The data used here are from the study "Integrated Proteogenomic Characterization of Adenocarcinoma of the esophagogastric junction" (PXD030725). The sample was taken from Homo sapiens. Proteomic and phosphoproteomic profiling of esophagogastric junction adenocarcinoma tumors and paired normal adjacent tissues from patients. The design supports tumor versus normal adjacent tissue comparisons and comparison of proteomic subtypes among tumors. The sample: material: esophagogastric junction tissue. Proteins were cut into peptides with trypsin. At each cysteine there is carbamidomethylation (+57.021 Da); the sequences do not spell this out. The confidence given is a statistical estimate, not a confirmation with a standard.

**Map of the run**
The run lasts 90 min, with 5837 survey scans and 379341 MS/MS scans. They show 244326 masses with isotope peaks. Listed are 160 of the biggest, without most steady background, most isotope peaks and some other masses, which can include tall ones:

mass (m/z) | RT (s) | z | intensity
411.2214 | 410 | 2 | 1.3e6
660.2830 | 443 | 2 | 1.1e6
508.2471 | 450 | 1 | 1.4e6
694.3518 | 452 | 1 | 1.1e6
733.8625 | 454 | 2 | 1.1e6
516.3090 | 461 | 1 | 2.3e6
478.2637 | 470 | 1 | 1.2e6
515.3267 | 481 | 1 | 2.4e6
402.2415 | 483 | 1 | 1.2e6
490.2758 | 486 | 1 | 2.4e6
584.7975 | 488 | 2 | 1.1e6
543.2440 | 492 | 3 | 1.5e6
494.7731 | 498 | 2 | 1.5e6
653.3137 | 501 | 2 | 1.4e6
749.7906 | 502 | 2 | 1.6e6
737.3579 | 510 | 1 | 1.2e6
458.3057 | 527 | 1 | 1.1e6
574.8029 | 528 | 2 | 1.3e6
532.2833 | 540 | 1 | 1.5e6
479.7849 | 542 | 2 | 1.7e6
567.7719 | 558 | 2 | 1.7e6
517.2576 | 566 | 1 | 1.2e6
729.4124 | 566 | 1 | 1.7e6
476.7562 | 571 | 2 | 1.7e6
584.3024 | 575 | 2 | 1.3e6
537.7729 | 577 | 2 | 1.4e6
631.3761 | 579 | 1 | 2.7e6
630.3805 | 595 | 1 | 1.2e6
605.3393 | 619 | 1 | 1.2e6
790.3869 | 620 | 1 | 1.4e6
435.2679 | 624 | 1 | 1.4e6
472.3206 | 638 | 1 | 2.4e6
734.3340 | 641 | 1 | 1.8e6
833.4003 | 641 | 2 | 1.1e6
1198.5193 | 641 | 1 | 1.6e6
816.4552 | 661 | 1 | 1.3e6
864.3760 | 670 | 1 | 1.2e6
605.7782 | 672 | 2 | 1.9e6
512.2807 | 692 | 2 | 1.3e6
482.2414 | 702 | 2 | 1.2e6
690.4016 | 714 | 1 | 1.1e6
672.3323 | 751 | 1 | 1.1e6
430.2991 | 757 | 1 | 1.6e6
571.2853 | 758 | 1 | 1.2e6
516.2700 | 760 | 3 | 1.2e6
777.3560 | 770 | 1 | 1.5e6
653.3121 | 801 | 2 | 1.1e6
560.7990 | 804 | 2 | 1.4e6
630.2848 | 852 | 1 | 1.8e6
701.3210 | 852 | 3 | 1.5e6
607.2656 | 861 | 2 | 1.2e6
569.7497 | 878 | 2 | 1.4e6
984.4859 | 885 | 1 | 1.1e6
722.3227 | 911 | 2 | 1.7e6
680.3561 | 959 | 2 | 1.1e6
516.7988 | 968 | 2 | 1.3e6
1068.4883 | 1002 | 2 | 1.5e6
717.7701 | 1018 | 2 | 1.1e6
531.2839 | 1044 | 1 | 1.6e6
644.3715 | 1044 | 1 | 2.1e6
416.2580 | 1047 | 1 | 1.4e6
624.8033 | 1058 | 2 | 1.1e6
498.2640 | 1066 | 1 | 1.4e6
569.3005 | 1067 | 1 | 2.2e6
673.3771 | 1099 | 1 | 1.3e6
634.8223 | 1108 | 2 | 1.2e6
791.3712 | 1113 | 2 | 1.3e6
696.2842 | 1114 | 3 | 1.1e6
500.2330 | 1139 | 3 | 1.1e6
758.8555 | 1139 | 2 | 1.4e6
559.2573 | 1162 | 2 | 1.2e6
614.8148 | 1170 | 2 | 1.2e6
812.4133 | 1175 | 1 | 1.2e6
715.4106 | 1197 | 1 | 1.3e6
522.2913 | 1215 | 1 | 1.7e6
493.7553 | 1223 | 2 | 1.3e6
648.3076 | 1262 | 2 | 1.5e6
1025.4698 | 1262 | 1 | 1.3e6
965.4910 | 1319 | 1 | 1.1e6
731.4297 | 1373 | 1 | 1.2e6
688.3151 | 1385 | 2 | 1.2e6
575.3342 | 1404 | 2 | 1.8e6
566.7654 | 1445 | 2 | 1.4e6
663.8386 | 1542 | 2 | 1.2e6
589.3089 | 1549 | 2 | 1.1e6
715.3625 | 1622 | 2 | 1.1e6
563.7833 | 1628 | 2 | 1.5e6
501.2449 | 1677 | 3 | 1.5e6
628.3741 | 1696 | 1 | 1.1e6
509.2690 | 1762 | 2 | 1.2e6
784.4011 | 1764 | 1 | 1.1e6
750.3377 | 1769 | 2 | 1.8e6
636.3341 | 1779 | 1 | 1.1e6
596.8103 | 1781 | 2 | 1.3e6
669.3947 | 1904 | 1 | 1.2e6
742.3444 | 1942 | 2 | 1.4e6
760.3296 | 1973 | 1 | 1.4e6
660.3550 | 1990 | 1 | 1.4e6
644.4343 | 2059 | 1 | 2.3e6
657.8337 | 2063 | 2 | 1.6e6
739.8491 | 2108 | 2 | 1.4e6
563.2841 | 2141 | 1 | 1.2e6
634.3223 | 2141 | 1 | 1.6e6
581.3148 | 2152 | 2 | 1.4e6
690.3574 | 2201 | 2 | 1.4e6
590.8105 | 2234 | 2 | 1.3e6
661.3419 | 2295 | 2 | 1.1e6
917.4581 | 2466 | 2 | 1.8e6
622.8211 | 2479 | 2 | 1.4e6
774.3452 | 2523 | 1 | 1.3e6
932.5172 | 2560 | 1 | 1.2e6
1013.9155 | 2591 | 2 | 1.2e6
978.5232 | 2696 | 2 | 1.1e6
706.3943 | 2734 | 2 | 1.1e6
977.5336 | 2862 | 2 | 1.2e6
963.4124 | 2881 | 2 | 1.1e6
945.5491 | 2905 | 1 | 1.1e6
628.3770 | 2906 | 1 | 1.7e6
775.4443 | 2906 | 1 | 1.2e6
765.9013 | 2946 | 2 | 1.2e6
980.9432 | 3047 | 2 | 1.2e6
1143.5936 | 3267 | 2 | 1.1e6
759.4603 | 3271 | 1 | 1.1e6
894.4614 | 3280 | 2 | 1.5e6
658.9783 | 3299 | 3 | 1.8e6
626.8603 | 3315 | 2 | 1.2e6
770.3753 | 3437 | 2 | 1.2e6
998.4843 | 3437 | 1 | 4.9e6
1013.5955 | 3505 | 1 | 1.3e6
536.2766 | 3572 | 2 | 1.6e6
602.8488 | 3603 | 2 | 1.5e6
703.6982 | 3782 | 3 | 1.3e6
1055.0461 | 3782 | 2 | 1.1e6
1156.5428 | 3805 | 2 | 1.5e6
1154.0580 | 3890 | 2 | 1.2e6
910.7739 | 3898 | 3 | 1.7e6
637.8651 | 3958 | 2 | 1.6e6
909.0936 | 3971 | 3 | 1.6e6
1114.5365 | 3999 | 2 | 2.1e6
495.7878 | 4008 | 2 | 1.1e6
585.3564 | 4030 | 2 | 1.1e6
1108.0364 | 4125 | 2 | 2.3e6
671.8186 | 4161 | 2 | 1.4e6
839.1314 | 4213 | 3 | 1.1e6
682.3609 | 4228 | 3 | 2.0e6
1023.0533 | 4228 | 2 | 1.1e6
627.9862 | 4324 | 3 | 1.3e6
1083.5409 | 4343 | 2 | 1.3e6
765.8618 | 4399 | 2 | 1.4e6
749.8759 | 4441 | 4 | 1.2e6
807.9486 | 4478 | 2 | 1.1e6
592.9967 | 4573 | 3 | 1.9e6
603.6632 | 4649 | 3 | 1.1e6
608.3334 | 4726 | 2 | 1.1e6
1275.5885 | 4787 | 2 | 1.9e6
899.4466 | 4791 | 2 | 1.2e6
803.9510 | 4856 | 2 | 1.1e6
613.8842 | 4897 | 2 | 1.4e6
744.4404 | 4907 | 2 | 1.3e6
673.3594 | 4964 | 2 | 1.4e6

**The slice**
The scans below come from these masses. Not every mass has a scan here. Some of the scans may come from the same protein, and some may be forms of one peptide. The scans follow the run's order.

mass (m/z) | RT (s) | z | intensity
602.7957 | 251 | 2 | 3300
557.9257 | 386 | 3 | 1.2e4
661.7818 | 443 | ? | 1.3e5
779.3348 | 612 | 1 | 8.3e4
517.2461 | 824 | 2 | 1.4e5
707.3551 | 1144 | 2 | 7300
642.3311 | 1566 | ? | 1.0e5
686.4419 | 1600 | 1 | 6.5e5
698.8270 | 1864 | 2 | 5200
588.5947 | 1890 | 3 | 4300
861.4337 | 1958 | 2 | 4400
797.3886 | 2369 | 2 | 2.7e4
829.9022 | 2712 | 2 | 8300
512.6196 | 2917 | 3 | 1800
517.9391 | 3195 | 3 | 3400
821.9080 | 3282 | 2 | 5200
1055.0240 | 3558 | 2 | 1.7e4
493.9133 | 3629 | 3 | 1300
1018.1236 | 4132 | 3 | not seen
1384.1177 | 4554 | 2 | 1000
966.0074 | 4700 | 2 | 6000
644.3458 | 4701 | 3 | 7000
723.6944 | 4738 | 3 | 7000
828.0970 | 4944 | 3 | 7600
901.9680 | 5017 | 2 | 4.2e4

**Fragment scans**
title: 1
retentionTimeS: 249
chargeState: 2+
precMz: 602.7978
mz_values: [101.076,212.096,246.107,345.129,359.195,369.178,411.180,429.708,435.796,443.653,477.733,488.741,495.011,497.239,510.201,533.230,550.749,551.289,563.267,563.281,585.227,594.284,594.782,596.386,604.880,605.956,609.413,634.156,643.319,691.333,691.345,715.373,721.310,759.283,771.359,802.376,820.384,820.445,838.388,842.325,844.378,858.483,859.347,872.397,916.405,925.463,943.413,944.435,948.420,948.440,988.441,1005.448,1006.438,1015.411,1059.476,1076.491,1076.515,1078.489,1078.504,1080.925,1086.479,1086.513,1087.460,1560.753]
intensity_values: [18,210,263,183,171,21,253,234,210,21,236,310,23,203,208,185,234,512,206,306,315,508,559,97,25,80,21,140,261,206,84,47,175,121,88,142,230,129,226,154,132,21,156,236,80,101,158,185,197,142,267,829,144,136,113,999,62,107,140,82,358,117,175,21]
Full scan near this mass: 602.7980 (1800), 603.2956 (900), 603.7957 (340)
Best hit: KAGEQQETASR - 0.99
Source protein: Nuclear mitotic apparatus protein 1 (NUMA1, Q14980)
Labelled peaks: 563.281 is y(5), 691.333 is y(6) +Q, 948.440 is y(8) +EQ, 1005.448 is y(9) +G, 1076.491 is y(10) +A, 771.359 is b(7), 872.397 is b(8) +T, 802.376 is y(7)-NH3, 988.441 is y(9)-NH3, 1059.476 is y(10)-NH3, 369.178 is b(4)-NH3, 497.239 is b(5)-NH3, 594.284 is p-NH3^2, 594.782 is p-NH3^2 13C

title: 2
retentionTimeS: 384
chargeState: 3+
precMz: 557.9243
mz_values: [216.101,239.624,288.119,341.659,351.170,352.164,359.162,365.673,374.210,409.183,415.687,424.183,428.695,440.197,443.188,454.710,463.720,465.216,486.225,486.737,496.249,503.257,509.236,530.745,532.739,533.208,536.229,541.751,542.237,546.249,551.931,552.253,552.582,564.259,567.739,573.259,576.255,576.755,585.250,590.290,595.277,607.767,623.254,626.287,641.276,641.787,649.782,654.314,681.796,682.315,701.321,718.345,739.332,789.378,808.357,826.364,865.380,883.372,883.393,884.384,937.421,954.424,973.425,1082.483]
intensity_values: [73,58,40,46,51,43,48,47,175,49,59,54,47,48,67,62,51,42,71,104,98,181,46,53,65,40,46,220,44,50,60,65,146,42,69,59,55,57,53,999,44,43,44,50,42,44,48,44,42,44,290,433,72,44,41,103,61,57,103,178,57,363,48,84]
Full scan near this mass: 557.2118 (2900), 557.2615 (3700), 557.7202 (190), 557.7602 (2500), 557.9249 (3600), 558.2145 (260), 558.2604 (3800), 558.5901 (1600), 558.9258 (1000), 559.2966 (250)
Best hit: EKEHASGSGAQSEAAGR - 0.99
Source protein: Nuclear mitotic apparatus protein 1 (NUMA1, Q14980)
Labelled peaks: 374.210 is y(4), 503.257 is y(5) +E, 590.290 is y(6) +S, 718.345 is y(7) +Q, 789.378 is y(8) +A, 595.277 is b(5), 682.315 is b(6) +S, 341.659 is b(6)^2, 739.332 is b(7) +G, 826.364 is b(8) +S, 883.393 is b(9) +G, 954.424 is b(10) +A, 1082.483 is b(11) +Q, 541.751 is b(11)^2, 649.782 is b(13)^2 +SE, 486.225 is y(5)-NH3, 573.259 is y(6)-NH3, 701.321 is y(7)-NH3, 351.170 is y(7)-NH3^2, 973.425 is y(11)-NH3, 530.745 is y(12)-NH3^2, 808.357 is b(8)-H2O, 865.380 is b(9)-H2O, 532.739 is b(11)-H2O^2, 576.255 is b(12)-H2O^2, 576.755 is b(12)-NH3^2, 641.276 is b(13)-NH3^2, 654.314 is a(6), 551.931 is p-H2O^3, 552.253 is p-NH3^3, 288.119 is internal-SEA

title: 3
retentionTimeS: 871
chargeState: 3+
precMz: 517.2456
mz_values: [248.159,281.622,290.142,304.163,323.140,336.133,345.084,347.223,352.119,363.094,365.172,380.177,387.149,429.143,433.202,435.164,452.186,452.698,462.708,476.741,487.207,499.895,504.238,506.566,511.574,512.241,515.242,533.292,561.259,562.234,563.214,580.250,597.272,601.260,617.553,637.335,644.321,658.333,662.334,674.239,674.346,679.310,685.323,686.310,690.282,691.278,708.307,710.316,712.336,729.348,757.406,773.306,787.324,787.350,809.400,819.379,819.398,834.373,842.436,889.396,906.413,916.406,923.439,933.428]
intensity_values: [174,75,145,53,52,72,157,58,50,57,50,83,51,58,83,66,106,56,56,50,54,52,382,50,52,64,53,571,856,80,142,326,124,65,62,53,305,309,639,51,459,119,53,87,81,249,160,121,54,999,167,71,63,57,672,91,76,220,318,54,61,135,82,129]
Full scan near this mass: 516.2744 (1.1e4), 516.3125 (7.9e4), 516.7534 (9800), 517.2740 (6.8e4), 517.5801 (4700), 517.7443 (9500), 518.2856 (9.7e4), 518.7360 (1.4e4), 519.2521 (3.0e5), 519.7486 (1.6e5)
Best hit: QDHAQQLAT(-18.01)AAEER - 0.85
Source protein: Nuclear mitotic apparatus protein 1 (NUMA1, Q14980)
Labelled peaks: 304.163 is y(2) +ER, 433.202 is y(3) +E, 504.238 is y(4) +A, 729.348 is y(7) +AT(-18.01)A, 842.436 is y(8) +L, 452.186 is b(4), 580.250 is b(5) +Q, 708.307 is b(6) +Q, 487.207 is y(4)-NH3, 712.336 is y(7)-NH3, 476.741 is y(9)-H2O^2, 435.164 is b(4)-NH3, 562.234 is b(5)-H2O, 563.214 is b(5)-NH3, 281.622 is b(5)-H2O^2, 690.282 is b(6)-H2O, 691.278 is b(6)-NH3, 515.242 is b(10)-NH3^2, 679.310 is b(13)-H2O^2, 511.574 is p-NH3^3

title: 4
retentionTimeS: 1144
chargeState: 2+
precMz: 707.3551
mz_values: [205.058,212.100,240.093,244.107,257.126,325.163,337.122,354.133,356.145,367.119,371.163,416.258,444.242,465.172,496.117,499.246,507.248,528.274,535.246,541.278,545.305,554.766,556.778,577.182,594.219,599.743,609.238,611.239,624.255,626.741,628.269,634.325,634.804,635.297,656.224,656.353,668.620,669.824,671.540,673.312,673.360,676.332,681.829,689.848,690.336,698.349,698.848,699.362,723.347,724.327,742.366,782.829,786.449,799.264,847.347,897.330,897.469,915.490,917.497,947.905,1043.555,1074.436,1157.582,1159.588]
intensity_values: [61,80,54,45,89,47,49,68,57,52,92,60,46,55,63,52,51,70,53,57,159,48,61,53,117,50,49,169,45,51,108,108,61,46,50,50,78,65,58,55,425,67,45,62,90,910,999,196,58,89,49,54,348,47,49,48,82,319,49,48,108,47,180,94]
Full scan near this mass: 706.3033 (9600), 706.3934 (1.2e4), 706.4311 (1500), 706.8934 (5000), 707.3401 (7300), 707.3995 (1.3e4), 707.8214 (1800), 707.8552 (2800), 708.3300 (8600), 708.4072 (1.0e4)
Best hit: QQNQELQEQLR - 0.99
Source protein: Nuclear mitotic apparatus protein 1 (NUMA1, Q14980)
Labelled peaks: 416.258 is y(3) +QLR, 545.305 is y(4) +E, 673.360 is y(5) +Q, 786.449 is y(6) +L, 915.490 is y(7) +E, 1043.555 is y(8) +Q, 1157.582 is y(9) +N, 257.126 is b(2) +QQ, 371.163 is b(3) +N, 628.269 is b(5) +QE, 528.274 is y(4)-NH3, 897.469 is y(7)-H2O, 634.325 is y(10)-H2O^2, 634.804 is y(10)-NH3^2, 240.093 is b(2)-NH3, 611.239 is b(5)-NH3, 723.347 is b(6)-H2O, 724.327 is b(6)-NH3, 698.349 is p-H2O^2, 698.848 is p-NH3^2

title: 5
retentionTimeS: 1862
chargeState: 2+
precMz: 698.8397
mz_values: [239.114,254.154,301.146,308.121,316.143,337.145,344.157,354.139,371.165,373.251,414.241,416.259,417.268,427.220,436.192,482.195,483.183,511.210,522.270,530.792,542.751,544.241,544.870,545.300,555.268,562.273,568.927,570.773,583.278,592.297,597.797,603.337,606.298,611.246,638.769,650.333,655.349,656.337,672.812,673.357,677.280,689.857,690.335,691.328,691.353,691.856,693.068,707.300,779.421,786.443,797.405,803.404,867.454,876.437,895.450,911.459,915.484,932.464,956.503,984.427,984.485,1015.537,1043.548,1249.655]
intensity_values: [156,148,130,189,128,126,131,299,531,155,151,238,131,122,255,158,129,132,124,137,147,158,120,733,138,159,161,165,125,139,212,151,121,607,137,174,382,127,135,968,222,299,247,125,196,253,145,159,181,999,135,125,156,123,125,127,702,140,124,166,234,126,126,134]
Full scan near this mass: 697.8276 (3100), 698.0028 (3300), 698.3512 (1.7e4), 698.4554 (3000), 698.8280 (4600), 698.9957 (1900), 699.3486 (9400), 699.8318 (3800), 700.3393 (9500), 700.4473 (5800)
Relative to scan 4, this peptide measures about 17.03 Da lighter. The peaks in common include that scan's y(3), y(4), y(5), y(6), y(7) and y(8). Moved by the same mass: that scan's b(3) to 354.139, b(5) to 611.246.
Best hit: (-17.03)-QQNQELQEQLR - 0.99
Source protein: Nuclear mitotic apparatus protein 1 (NUMA1, Q14980)
Labelled peaks: 416.259 is y(3) +QLR, 545.300 is y(4) +E, 673.357 is y(5) +Q, 786.443 is y(6) +L, 915.484 is y(7) +E, 1043.548 is y(8) +Q, 522.270 is y(8)^2, 354.139 is b(3) +(-17.03)-QQN, 482.195 is b(4) +Q, 611.246 is b(5) +E, 655.349 is y(5)-H2O, 656.337 is y(5)-NH3, 570.773 is y(9)-NH3^2, 707.300 is b(6)-NH3, 690.335 is p-NH3^2, 371.165 is internal-QNQ

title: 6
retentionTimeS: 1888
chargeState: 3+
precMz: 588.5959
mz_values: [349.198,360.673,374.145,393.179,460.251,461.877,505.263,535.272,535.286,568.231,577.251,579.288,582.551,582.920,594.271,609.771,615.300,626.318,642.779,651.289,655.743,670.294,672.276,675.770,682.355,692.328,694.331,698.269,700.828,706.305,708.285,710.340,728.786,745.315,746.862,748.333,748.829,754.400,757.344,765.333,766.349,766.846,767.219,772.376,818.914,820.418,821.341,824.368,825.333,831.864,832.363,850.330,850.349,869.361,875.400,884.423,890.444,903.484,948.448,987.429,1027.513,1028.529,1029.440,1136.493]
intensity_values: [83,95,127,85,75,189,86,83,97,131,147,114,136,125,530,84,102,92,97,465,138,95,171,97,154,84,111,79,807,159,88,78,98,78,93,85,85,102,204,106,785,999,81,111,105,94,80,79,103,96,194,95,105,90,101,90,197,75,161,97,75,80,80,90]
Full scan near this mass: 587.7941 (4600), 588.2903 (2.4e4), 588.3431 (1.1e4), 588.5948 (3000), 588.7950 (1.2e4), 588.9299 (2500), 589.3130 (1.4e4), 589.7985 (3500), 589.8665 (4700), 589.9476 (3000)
Best hit: TMMVNCHAHFWTTK - 0.99
Source protein: Retinol dehydrogenase 10 (RDH10, Q8IZV5)
Labelled peaks: 535.286 is y(4), 682.355 is y(5) +F, 890.444 is y(7) +AH, 1027.513 is y(8) +H, 594.271 is y(9)^2 +C, 651.289 is y(10)^2 +N, 700.828 is y(11)^2 +V, 766.349 is y(12)^2 +M, 831.864 is y(13)^2 +M, 577.251 is b(5), 708.285 is b(11)^2, 505.263 is y(8)-H2O^2, 642.779 is y(10)-NH3^2, 692.328 is y(11)-NH3^2, 757.344 is y(12)-H2O^2, 582.920 is p-NH3^3, 766.846 is y(12)^2 13C

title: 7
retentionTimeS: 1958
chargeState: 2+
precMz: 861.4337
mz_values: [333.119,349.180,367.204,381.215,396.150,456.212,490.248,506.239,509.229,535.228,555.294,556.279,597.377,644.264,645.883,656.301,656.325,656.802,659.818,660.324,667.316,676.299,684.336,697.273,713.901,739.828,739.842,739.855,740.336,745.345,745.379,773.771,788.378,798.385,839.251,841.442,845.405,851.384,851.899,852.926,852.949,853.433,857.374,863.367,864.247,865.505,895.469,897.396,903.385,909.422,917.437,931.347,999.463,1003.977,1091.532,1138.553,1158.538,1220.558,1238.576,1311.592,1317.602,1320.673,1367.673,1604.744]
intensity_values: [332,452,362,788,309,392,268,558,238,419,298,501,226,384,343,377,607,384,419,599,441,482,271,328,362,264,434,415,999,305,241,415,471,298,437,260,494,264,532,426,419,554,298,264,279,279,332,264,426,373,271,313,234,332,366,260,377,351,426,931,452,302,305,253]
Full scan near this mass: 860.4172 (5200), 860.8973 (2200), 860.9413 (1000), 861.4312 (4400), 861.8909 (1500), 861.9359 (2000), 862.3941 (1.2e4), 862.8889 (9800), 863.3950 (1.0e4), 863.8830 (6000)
Best hit: KINQLSEENGDLSFK - 0.90
Source protein: Nuclear mitotic apparatus protein 1 (NUMA1, Q14980)
Labelled peaks: 909.422 is y(8), 1238.576 is y(11) +LSE, 788.378 is b(14)^2, 1220.558 is y(11)-H2O

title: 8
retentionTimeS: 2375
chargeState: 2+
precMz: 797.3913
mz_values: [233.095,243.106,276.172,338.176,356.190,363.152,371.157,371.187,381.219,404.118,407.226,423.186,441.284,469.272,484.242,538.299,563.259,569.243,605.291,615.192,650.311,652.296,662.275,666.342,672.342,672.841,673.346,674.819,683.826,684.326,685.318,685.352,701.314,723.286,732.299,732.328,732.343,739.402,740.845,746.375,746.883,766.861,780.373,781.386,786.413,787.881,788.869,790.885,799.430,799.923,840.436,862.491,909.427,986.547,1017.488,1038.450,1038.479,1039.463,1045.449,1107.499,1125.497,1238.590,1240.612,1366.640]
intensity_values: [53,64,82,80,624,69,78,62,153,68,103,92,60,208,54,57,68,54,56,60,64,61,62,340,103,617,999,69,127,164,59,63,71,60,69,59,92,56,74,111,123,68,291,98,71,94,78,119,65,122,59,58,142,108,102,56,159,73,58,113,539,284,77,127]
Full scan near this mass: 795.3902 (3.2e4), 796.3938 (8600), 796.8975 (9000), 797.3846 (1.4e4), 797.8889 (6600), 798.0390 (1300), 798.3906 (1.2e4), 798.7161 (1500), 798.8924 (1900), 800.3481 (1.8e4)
Best hit: INQLSEENGDLSFK - 0.99
Source protein: Nuclear mitotic apparatus protein 1 (NUMA1, Q14980)
Labelled peaks: 381.219 is y(3) +SFK, 666.342 is y(6) +GDL, 780.373 is y(7) +N, 909.427 is y(8) +E, 1038.479 is y(9) +E, 1125.497 is y(10) +S, 563.259 is y(10)^2, 1238.590 is y(11) +L, 1366.640 is y(12) +Q, 683.826 is y(12)^2, 740.845 is y(13)^2 +N, 356.190 is b(3) +INQ, 469.272 is b(4) +L, 685.352 is b(6) +SE, 1107.499 is y(10)-H2O, 674.819 is y(12)-H2O^2, 732.343 is y(13)-NH3^2, 338.176 is b(3)-H2O, 538.299 is b(5)-H2O, 788.869 is p-NH3^2, 243.106 is internal-NQ, 684.326 is y(12)^2 13C

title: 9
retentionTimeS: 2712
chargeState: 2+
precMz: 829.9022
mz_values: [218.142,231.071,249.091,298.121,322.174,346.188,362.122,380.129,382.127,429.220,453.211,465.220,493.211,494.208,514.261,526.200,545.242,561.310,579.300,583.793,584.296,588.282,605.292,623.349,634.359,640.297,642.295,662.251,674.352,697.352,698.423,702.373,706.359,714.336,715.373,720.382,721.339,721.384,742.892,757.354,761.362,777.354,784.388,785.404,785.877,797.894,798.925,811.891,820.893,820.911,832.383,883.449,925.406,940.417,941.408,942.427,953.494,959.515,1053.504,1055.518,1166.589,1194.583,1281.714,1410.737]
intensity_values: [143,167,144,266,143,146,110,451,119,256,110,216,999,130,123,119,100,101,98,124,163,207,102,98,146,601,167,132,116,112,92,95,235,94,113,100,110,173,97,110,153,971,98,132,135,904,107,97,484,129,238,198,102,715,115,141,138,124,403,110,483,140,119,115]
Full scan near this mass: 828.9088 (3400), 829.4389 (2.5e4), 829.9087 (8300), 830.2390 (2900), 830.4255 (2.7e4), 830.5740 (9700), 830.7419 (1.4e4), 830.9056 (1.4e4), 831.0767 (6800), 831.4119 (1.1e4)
Best hit: M(+15.99)TMLLLYHSTMSSK - 0.95
Source protein: Nuclear mitotic apparatus protein 1 (NUMA1, Q14980)
Labelled peaks: 640.297 is y(6), 777.354 is y(7) +H, 940.417 is y(8) +Y, 1053.504 is y(9) +L, 1166.589 is y(10) +L, 583.793 is y(10)^2, 1410.737 is y(12) +ML, 249.091 is b(2) +M(+15.99)T, 380.129 is b(3) +M, 493.211 is b(4) +L, 697.352 is y(12)-NH3^2, 362.122 is b(3)-H2O, 588.282 is b(5)-H2O, 465.220 is a(4), 820.893 is p-H2O^2, 584.296 is y(10)^2 13C

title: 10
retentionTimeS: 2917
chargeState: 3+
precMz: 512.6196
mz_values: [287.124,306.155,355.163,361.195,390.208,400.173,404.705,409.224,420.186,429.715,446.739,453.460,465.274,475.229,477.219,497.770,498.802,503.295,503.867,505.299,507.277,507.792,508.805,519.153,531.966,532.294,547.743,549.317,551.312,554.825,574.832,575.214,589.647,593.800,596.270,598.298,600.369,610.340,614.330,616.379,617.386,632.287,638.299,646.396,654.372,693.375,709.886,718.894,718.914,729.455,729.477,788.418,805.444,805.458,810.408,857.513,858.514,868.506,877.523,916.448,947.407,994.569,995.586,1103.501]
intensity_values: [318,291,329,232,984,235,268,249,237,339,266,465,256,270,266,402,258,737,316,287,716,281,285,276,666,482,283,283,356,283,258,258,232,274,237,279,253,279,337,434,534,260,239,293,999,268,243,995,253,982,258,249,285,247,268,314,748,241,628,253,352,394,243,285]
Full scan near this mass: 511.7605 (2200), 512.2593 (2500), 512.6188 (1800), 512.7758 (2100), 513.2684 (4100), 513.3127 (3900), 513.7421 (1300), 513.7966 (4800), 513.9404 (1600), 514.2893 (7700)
Best hit: VEAELHQLLLASGR - 0.99
Source protein: Leucine-rich repeat-containing protein 14 (LRRC14, Q15048)
Labelled peaks: 390.208 is y(4), 503.295 is y(5) +L, 616.379 is y(6) +L, 729.455 is y(7) +L, 857.513 is y(8) +Q, 994.569 is y(9) +H, 654.372 is y(12)^2 +AEL, 718.894 is y(13)^2 +E, 610.340 is y(11)-NH3^2, 709.886 is y(13)-H2O^2

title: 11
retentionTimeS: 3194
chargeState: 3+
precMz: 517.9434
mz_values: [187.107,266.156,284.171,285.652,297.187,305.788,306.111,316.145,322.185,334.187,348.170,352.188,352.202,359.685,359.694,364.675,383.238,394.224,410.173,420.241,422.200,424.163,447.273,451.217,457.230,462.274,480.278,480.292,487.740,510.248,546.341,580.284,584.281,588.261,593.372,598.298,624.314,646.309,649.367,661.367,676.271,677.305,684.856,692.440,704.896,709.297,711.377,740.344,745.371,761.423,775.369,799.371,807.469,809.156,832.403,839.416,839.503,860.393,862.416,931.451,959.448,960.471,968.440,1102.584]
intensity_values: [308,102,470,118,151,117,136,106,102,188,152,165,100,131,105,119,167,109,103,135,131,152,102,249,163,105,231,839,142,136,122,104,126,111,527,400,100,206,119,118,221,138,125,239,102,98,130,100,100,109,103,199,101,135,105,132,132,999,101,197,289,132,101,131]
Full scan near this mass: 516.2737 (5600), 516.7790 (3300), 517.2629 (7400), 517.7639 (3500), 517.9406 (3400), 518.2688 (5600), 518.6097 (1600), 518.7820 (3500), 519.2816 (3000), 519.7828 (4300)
Best hit: LAHEFFDVLPVHK - 0.99
Source protein: Protein arginine methyltransferase NDUFAF7, mitochondrial (NDUFAF7, Q7L592)
Labelled peaks: 284.171 is y(2) +HK, 383.238 is y(3) +V, 480.292 is y(4) +P, 593.372 is y(5) +L, 297.187 is y(5)^2, 692.440 is y(6) +V, 807.469 is y(7) +D, 322.185 is b(3) +LAH, 598.298 is b(5) +EF, 745.371 is b(6) +F, 860.393 is b(7) +D, 959.448 is b(8) +V, 580.284 is b(5)-H2O, 334.187 is internal-PVH, 447.273 is internal-LPVH

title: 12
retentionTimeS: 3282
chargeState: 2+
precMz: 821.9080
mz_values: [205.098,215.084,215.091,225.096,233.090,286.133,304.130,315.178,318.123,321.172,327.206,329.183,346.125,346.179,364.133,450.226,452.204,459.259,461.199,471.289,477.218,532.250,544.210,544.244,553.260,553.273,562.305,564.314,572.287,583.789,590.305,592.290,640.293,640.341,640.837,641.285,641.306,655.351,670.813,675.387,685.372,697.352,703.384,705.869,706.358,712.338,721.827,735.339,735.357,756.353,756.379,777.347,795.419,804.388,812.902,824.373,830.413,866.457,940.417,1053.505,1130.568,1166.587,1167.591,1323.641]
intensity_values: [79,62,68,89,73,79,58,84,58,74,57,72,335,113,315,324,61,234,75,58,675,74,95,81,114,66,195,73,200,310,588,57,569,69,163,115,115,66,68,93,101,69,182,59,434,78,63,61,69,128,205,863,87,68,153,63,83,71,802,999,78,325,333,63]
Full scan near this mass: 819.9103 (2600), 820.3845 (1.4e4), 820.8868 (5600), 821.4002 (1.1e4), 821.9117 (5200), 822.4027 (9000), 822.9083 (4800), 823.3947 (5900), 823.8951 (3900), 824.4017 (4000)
Against scan 9, the neutral mass is about 15.99 Da lighter. The peaks in common include that scan's y(6), y(7), y(8), y(9), y(10) and y(10)^2. Moved by the same mass: scan 9's b(3) to 364.133, b(4) to 477.218.
Best hit: MTMLLLYHSTMSSK - 0.99
Source protein: Nuclear mitotic apparatus protein 1 (NUMA1, Q14980)
Labelled peaks: 321.172 is y(3) +SSK, 553.260 is y(5) +TM, 640.293 is y(6) +S, 777.347 is y(7) +H, 940.417 is y(8) +Y, 1053.505 is y(9) +L, 1166.587 is y(10) +L, 583.789 is y(10)^2, 640.341 is y(11)^2 +L, 705.869 is y(12)^2 +M, 756.379 is y(13)^2 +T, 364.133 is b(3) +MTM, 477.218 is b(4) +L, 590.305 is b(5) +L, 703.384 is b(6) +L, 866.457 is b(7) +Y, 697.352 is y(12)-NH3^2, 215.084 is b(2)-H2O, 346.125 is b(3)-H2O, 572.287 is b(5)-H2O, 685.372 is b(6)-H2O, 205.098 is a(2), 562.305 is a(5), 675.387 is a(6), 812.902 is p-H2O^2, 225.096 is internal-HS, 346.179 is internal-TML, 459.259 is internal-TMLL, 1167.591 is y(10) 13C

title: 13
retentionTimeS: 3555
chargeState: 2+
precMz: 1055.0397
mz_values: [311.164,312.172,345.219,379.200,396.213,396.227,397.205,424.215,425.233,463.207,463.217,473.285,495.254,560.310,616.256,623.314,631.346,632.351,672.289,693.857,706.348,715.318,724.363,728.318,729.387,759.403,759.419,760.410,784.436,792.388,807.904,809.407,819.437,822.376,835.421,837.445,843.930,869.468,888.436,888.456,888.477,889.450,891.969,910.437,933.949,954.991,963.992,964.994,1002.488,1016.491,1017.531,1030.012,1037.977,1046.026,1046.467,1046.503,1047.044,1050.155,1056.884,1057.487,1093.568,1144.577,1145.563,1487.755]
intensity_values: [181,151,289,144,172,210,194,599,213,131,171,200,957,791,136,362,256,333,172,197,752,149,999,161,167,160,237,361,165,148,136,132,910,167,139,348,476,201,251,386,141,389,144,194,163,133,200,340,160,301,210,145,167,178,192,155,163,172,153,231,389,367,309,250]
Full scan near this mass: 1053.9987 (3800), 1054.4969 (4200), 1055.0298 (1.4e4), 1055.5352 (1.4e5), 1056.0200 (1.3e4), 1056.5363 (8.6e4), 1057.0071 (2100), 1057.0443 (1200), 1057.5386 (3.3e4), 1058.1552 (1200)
Best hit: (-17.03)-QAQLAQTLQQQEQASQGLR - 0.99
Source protein: Nuclear mitotic apparatus protein 1 (NUMA1, Q14980)
Labelled peaks: 345.219 is y(3) +GLR, 473.285 is y(4) +Q, 560.310 is y(5) +S, 631.346 is y(6) +A, 759.403 is y(7) +Q, 888.456 is y(8) +E, 1144.577 is y(10) +QQ, 807.904 is y(14)^2, 963.992 is y(17)^2 +QLA, 424.215 is b(4), 495.254 is b(5) +A, 623.314 is b(6) +Q, 724.363 is b(7) +T, 837.445 is b(8) +L, 1093.568 is b(10) +QQ, 954.991 is y(17)-H2O^2, 706.348 is b(7)-H2O, 819.437 is b(8)-H2O, 1046.026 is p-H2O^2

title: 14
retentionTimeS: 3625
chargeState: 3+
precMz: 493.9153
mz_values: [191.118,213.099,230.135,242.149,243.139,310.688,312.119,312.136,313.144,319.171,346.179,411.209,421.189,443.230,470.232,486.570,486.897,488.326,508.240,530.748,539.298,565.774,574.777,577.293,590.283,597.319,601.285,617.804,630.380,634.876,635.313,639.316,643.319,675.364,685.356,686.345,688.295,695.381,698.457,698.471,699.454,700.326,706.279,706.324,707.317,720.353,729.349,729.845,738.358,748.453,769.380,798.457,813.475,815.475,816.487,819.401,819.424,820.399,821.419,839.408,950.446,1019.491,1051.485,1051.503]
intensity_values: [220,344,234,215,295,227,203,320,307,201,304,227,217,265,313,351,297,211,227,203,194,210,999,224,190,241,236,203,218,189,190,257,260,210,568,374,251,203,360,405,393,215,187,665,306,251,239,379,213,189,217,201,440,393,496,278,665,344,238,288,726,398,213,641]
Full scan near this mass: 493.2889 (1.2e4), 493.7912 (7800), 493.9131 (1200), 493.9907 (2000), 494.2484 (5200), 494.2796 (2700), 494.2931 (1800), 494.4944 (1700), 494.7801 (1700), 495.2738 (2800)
Best hit: AFLPTMLEINHGH - 0.99
Source protein: Retinol dehydrogenase 10 (RDH10, Q8IZV5)
Labelled peaks: 213.099 is y(2) +GH, 577.293 is y(5) +INH, 706.324 is y(6) +E, 819.401 is y(7) +L, 950.446 is y(8) +M, 1051.503 is y(9) +T, 574.777 is y(10)^2 +P, 565.774 is y(10)-H2O^2, 643.319 is b(6)-H2O, 191.118 is a(2), 346.179 is internal-TML, 443.230 is internal-LPTM, 685.356 is internal-PTMLEI

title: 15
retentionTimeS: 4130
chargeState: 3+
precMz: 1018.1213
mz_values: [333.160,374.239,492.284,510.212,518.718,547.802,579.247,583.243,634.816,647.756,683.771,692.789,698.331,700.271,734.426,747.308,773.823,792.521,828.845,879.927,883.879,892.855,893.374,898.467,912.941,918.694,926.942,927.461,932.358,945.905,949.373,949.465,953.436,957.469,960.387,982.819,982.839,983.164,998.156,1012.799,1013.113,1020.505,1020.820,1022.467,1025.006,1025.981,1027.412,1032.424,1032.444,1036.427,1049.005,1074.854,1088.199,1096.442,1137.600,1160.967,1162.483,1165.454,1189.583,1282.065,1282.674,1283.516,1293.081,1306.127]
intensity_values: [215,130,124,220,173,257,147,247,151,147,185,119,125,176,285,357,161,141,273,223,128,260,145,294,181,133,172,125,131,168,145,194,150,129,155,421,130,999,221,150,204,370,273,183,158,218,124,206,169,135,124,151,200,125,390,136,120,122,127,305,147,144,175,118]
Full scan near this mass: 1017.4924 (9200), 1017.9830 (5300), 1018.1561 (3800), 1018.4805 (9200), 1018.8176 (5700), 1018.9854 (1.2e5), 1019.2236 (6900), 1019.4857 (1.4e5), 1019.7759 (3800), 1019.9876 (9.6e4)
Best hit: ERYEDSQQEEAQYGAMFQEQLMTLK - 0.90
Source protein: Nuclear mitotic apparatus protein 1 (NUMA1, Q14980)
Labelled peaks: 492.284 is y(4), 1137.600 is y(9), 634.816 is y(10)^2 +M, 879.927 is y(15)^2, 1036.427 is b(8), 518.718 is b(8)^2, 1165.454 is b(9) +E, 583.243 is b(9)^2, 647.756 is b(10)^2 +E, 747.308 is b(12)^2 +AQ, 828.845 is b(13)^2 +Y, 892.855 is b(15)^2 +GA, 510.212 is b(8)-NH3^2, 883.879 is b(15)-H2O^2, 949.373 is b(16)-H2O^2

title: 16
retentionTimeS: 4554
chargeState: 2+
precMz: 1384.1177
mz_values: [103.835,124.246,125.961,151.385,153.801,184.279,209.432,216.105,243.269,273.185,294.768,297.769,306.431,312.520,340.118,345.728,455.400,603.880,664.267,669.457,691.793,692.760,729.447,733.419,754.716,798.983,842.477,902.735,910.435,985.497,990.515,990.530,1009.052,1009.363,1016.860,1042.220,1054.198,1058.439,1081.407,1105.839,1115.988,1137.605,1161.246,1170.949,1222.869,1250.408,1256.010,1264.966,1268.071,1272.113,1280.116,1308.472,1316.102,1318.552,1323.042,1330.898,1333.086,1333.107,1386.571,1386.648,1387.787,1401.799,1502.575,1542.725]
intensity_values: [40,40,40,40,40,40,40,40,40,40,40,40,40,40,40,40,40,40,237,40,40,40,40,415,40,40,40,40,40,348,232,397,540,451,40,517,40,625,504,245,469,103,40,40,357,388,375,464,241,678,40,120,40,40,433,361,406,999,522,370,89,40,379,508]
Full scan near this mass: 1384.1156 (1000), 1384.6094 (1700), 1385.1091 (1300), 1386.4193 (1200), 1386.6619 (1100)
Best hit: YEDSQQEEAQYGAMFQEQLMTLK - 0.60; alternatively HDSCAYDYLEVRDGHSESSTLIGR - 0.05
Source protein: Nuclear mitotic apparatus protein 1 (NUMA1, Q14980), if the peptide is right
Labelled peaks for the first candidate: 733.419 is y(6), 990.530 is y(8) +QE, 1137.605 is y(9) +F, 1009.363 is b(8), 1542.725 is y(13)-NH3

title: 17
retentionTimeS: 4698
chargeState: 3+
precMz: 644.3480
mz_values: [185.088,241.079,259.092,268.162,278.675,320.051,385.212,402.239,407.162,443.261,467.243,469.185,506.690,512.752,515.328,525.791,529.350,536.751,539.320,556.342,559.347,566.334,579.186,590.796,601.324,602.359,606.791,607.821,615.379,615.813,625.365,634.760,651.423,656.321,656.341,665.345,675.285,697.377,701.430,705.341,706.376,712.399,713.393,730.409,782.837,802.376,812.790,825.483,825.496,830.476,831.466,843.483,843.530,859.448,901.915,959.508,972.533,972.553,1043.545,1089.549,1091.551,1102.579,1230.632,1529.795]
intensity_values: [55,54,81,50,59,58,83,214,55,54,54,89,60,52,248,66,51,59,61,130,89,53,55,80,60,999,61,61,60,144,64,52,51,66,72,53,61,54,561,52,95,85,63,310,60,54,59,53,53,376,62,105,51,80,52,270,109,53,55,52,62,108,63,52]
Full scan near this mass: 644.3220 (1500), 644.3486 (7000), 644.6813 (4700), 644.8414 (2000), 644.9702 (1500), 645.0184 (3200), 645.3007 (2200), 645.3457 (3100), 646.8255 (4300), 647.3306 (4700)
Best hit: KNSLISSLEEEVSILNR - 0.99
Source protein: Nuclear mitotic apparatus protein 1 (NUMA1, Q14980)
Labelled peaks: 402.239 is y(3) +LNR, 515.328 is y(4) +I, 602.359 is y(5) +S, 701.430 is y(6) +V, 830.476 is y(7) +E, 959.508 is y(8) +E, 601.324 is y(10)^2 +LE, 443.261 is b(4), 556.342 is b(5) +I, 278.675 is b(5)^2, 730.409 is b(7) +SS, 843.483 is b(8) +L, 972.533 is b(9) +E, 1230.632 is b(11) +EE, 615.813 is b(11)^2, 665.345 is b(12)^2 +V, 1529.795 is b(14) +SI, 385.212 is y(3)-NH3, 539.320 is b(5)-NH3, 625.365 is b(6)-H2O, 712.399 is b(7)-H2O, 713.393 is b(7)-NH3, 825.483 is b(8)-H2O, 656.341 is b(12)-H2O^2, 241.079 is internal-EE-H2O, 259.092 is internal-EE

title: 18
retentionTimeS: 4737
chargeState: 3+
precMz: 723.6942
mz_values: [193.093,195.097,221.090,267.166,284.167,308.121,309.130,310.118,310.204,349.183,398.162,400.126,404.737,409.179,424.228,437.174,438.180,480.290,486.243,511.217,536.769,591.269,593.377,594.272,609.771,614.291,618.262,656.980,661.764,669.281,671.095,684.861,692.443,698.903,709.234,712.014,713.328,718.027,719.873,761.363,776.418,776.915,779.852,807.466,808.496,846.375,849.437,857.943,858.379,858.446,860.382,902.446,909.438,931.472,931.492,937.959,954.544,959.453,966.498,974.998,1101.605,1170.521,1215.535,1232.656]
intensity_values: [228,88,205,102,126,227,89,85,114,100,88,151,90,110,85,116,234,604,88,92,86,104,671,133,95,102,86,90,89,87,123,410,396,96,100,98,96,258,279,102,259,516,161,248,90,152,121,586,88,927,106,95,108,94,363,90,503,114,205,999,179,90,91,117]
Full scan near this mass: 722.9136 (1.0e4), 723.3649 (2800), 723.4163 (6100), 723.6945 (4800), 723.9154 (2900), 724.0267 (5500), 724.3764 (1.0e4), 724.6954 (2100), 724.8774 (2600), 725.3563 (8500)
Relative to scan 11, the neutral mass is about 617.25 Da heavier. Recurring here: scan 11's y(2), y(4), y(5), y(6) and y(7). Shifted by that mass: scan 11's b(5) to 1215.535 (b(10) here).
Best hit: GYSFYLAHEFFDVLPVHK - 0.99
Source protein: Protein arginine methyltransferase NDUFAF7, mitochondrial (NDUFAF7, Q7L592)
Labelled peaks: 284.167 is y(2) +HK, 480.290 is y(4) +PV, 593.377 is y(5) +L, 692.443 is y(6) +V, 807.466 is y(7) +D, 954.544 is y(8) +F, 1101.605 is y(9) +F, 719.873 is y(12)^2 +AHE, 776.418 is y(13)^2 +L, 857.943 is y(14)^2 +Y, 931.492 is y(15)^2 +F, 974.998 is y(16)^2 +S, 221.090 is b(2) +GY, 308.121 is b(3) +S, 618.262 is b(5) +FY, 1215.535 is b(10), 849.437 is y(14)-NH3^2, 966.498 is y(16)-NH3^2, 437.174 is b(4)-H2O, 713.328 is b(6)-H2O, 779.852 is b(13)-H2O^2, 718.027 is p-NH3^3, 858.446 is y(14)^2 13C

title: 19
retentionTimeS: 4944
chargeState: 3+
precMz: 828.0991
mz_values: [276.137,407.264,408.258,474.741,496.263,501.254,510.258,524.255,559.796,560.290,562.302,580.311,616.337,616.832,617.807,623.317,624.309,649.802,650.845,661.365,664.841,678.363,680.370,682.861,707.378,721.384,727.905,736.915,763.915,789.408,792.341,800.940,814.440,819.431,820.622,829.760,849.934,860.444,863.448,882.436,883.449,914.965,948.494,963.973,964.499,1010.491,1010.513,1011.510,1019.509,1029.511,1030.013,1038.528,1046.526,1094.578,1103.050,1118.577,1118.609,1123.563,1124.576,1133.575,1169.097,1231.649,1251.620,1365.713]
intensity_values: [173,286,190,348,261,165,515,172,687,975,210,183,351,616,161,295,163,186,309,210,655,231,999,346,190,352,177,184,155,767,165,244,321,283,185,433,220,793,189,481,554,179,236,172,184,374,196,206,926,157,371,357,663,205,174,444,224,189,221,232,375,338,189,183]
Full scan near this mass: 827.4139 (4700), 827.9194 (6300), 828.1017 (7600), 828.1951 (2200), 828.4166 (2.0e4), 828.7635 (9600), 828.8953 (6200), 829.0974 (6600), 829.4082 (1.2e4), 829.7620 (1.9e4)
Best hit: SLHVADPVEAVLQLQDCSIFIK - 0.90
Source protein: Nuclear mitotic apparatus protein 1 (NUMA1, Q14980)
Labelled peaks: 407.264 is y(3) +FIK, 882.436 is y(7), 1010.491 is y(8) +Q, 1123.563 is y(9) +L, 562.302 is y(9)^2, 1251.620 is y(10) +Q, 682.861 is y(11)^2 +L, 623.317 is b(6), 819.431 is b(8) +PV, 948.494 is b(9) +E, 474.741 is b(9)^2, 1019.509 is b(10) +A, 510.258 is b(10)^2, 1118.577 is b(11) +V, 559.796 is b(11)^2, 1231.649 is b(12) +L, 616.337 is b(12)^2, 680.370 is b(13)^2 +Q, 736.915 is b(14)^2 +L, 800.940 is b(15)^2 +Q, 1038.528 is b(19)^2, 617.807 is y(10)-NH3^2, 501.254 is b(10)-H2O^2, 727.905 is b(14)-H2O^2, 849.934 is b(16)-NH3^2, 1029.511 is b(19)-H2O^2, 1030.013 is b(19)-NH3^2, 1103.050 is b(20)-H2O^2, 1124.576 is y(9) 13C

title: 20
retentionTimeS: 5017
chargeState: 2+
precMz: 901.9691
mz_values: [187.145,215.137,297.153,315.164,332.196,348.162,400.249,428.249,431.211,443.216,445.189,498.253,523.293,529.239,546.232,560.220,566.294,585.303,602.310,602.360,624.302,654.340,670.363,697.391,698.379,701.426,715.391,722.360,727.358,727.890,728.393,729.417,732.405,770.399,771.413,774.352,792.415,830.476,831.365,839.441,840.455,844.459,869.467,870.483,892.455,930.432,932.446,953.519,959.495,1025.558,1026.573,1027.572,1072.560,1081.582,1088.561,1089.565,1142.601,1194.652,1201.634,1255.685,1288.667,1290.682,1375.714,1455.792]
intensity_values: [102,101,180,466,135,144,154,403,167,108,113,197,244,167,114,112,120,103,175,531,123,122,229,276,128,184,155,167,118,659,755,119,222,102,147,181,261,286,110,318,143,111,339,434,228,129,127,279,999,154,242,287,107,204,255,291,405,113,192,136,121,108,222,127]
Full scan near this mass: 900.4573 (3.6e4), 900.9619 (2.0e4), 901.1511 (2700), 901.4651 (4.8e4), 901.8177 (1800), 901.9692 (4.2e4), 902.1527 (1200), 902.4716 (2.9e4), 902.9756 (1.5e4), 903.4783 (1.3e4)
Against scan 17, this peptide measures about 128.10 Da lighter. Shared peaks include scan 17's y(5), y(6) and y(7). Shifted by that mass: that scan's b(4) to 315.164 (b(3) here), b(5) to 428.249 (b(4) here), b(7) to 602.310 (b(6) here), b(8) to 715.391 (b(7) here).
Best hit: NSLISSLEEEVSILNR - 0.99
Source protein: Nuclear mitotic apparatus protein 1 (NUMA1, Q14980)
Labelled peaks: 602.360 is y(5), 701.426 is y(6) +V, 830.476 is y(7) +E, 1088.561 is y(9) +EE, 1201.634 is y(10) +L, 1288.667 is y(11) +S, 1375.714 is y(12) +S, 315.164 is b(3) +NSL, 428.249 is b(4) +I, 602.310 is b(6) +SS, 715.391 is b(7) +L, 297.153 is b(3)-H2O, 498.253 is b(5)-NH3, 697.391 is b(7)-H2O, 445.189 is internal-EEVS, 1089.565 is y(9) 13C

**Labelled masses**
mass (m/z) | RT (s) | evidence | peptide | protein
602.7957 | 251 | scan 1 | KAGEQQETASR | NUMA1
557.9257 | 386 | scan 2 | EKEHASGSGAQSEAAGR | NUMA1
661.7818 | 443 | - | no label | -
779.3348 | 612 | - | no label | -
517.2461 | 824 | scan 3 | QDHAQQLAT(-18.01)AAEER | NUMA1
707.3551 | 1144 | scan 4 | QQNQELQEQLR | NUMA1
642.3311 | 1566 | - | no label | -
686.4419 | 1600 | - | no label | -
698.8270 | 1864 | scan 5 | (-17.03)-QQNQELQEQLR | NUMA1
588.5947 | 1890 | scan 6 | TMMVNCHAHFWTTK | RDH10
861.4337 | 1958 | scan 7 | KINQLSEENGDLSFK | NUMA1
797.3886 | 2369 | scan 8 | INQLSEENGDLSFK | NUMA1
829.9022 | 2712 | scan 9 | M(+15.99)TMLLLYHSTMSSK | NUMA1
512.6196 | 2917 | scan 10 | VEAELHQLLLASGR | LRRC14
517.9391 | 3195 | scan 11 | LAHEFFDVLPVHK | NDUFAF7
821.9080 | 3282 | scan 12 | MTMLLLYHSTMSSK | NUMA1
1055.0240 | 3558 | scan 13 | (-17.03)-QAQLAQTLQQQEQASQGLR | NUMA1
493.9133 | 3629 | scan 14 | AFLPTMLEINHGH | RDH10
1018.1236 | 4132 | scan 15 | ERYEDSQQEEAQYGAMFQEQLMTLK | NUMA1
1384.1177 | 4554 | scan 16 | YEDSQQEEAQYGAMFQEQLMTLK (uncertain) | NUMA1, if the peptide is right
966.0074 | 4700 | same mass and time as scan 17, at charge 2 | KNSLISSLEEEVSILNR | NUMA1
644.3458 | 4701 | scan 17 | KNSLISSLEEEVSILNR | NUMA1
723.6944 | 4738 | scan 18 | GYSFYLAHEFFDVLPVHK | NDUFAF7
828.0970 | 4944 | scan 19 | SLHVADPVEAVLQLQDCSIFIK | NUMA1
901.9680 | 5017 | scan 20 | NSLISSLEEEVSILNR | NUMA1

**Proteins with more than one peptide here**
- Scans 1, 2, 3, 4, 5, 7, 8, 9, 12, 13, 15, 17, 19 and 20: 12 peptides of Nuclear mitotic apparatus protein 1 (NUMA1, Q14980). These scans cover residues 17-38, 98-111, 312-326, 532-550, 579-592, 815-839, 925-935, 1098-1114, 1223-1239 and 1626-1636 of its 2115 residues. Scan 16 may belong here too.
- Scans 6 and 14: 2 peptides of Retinol dehydrogenase 10 (RDH10, Q8IZV5). These scans cover residues 165-191 of its 341 residues.
- Scans 11 and 18: 2 peptides of Protein arginine methyltransferase NDUFAF7, mitochondrial (NDUFAF7, Q7L592). These scans cover residues 208-225 of its 441 residues.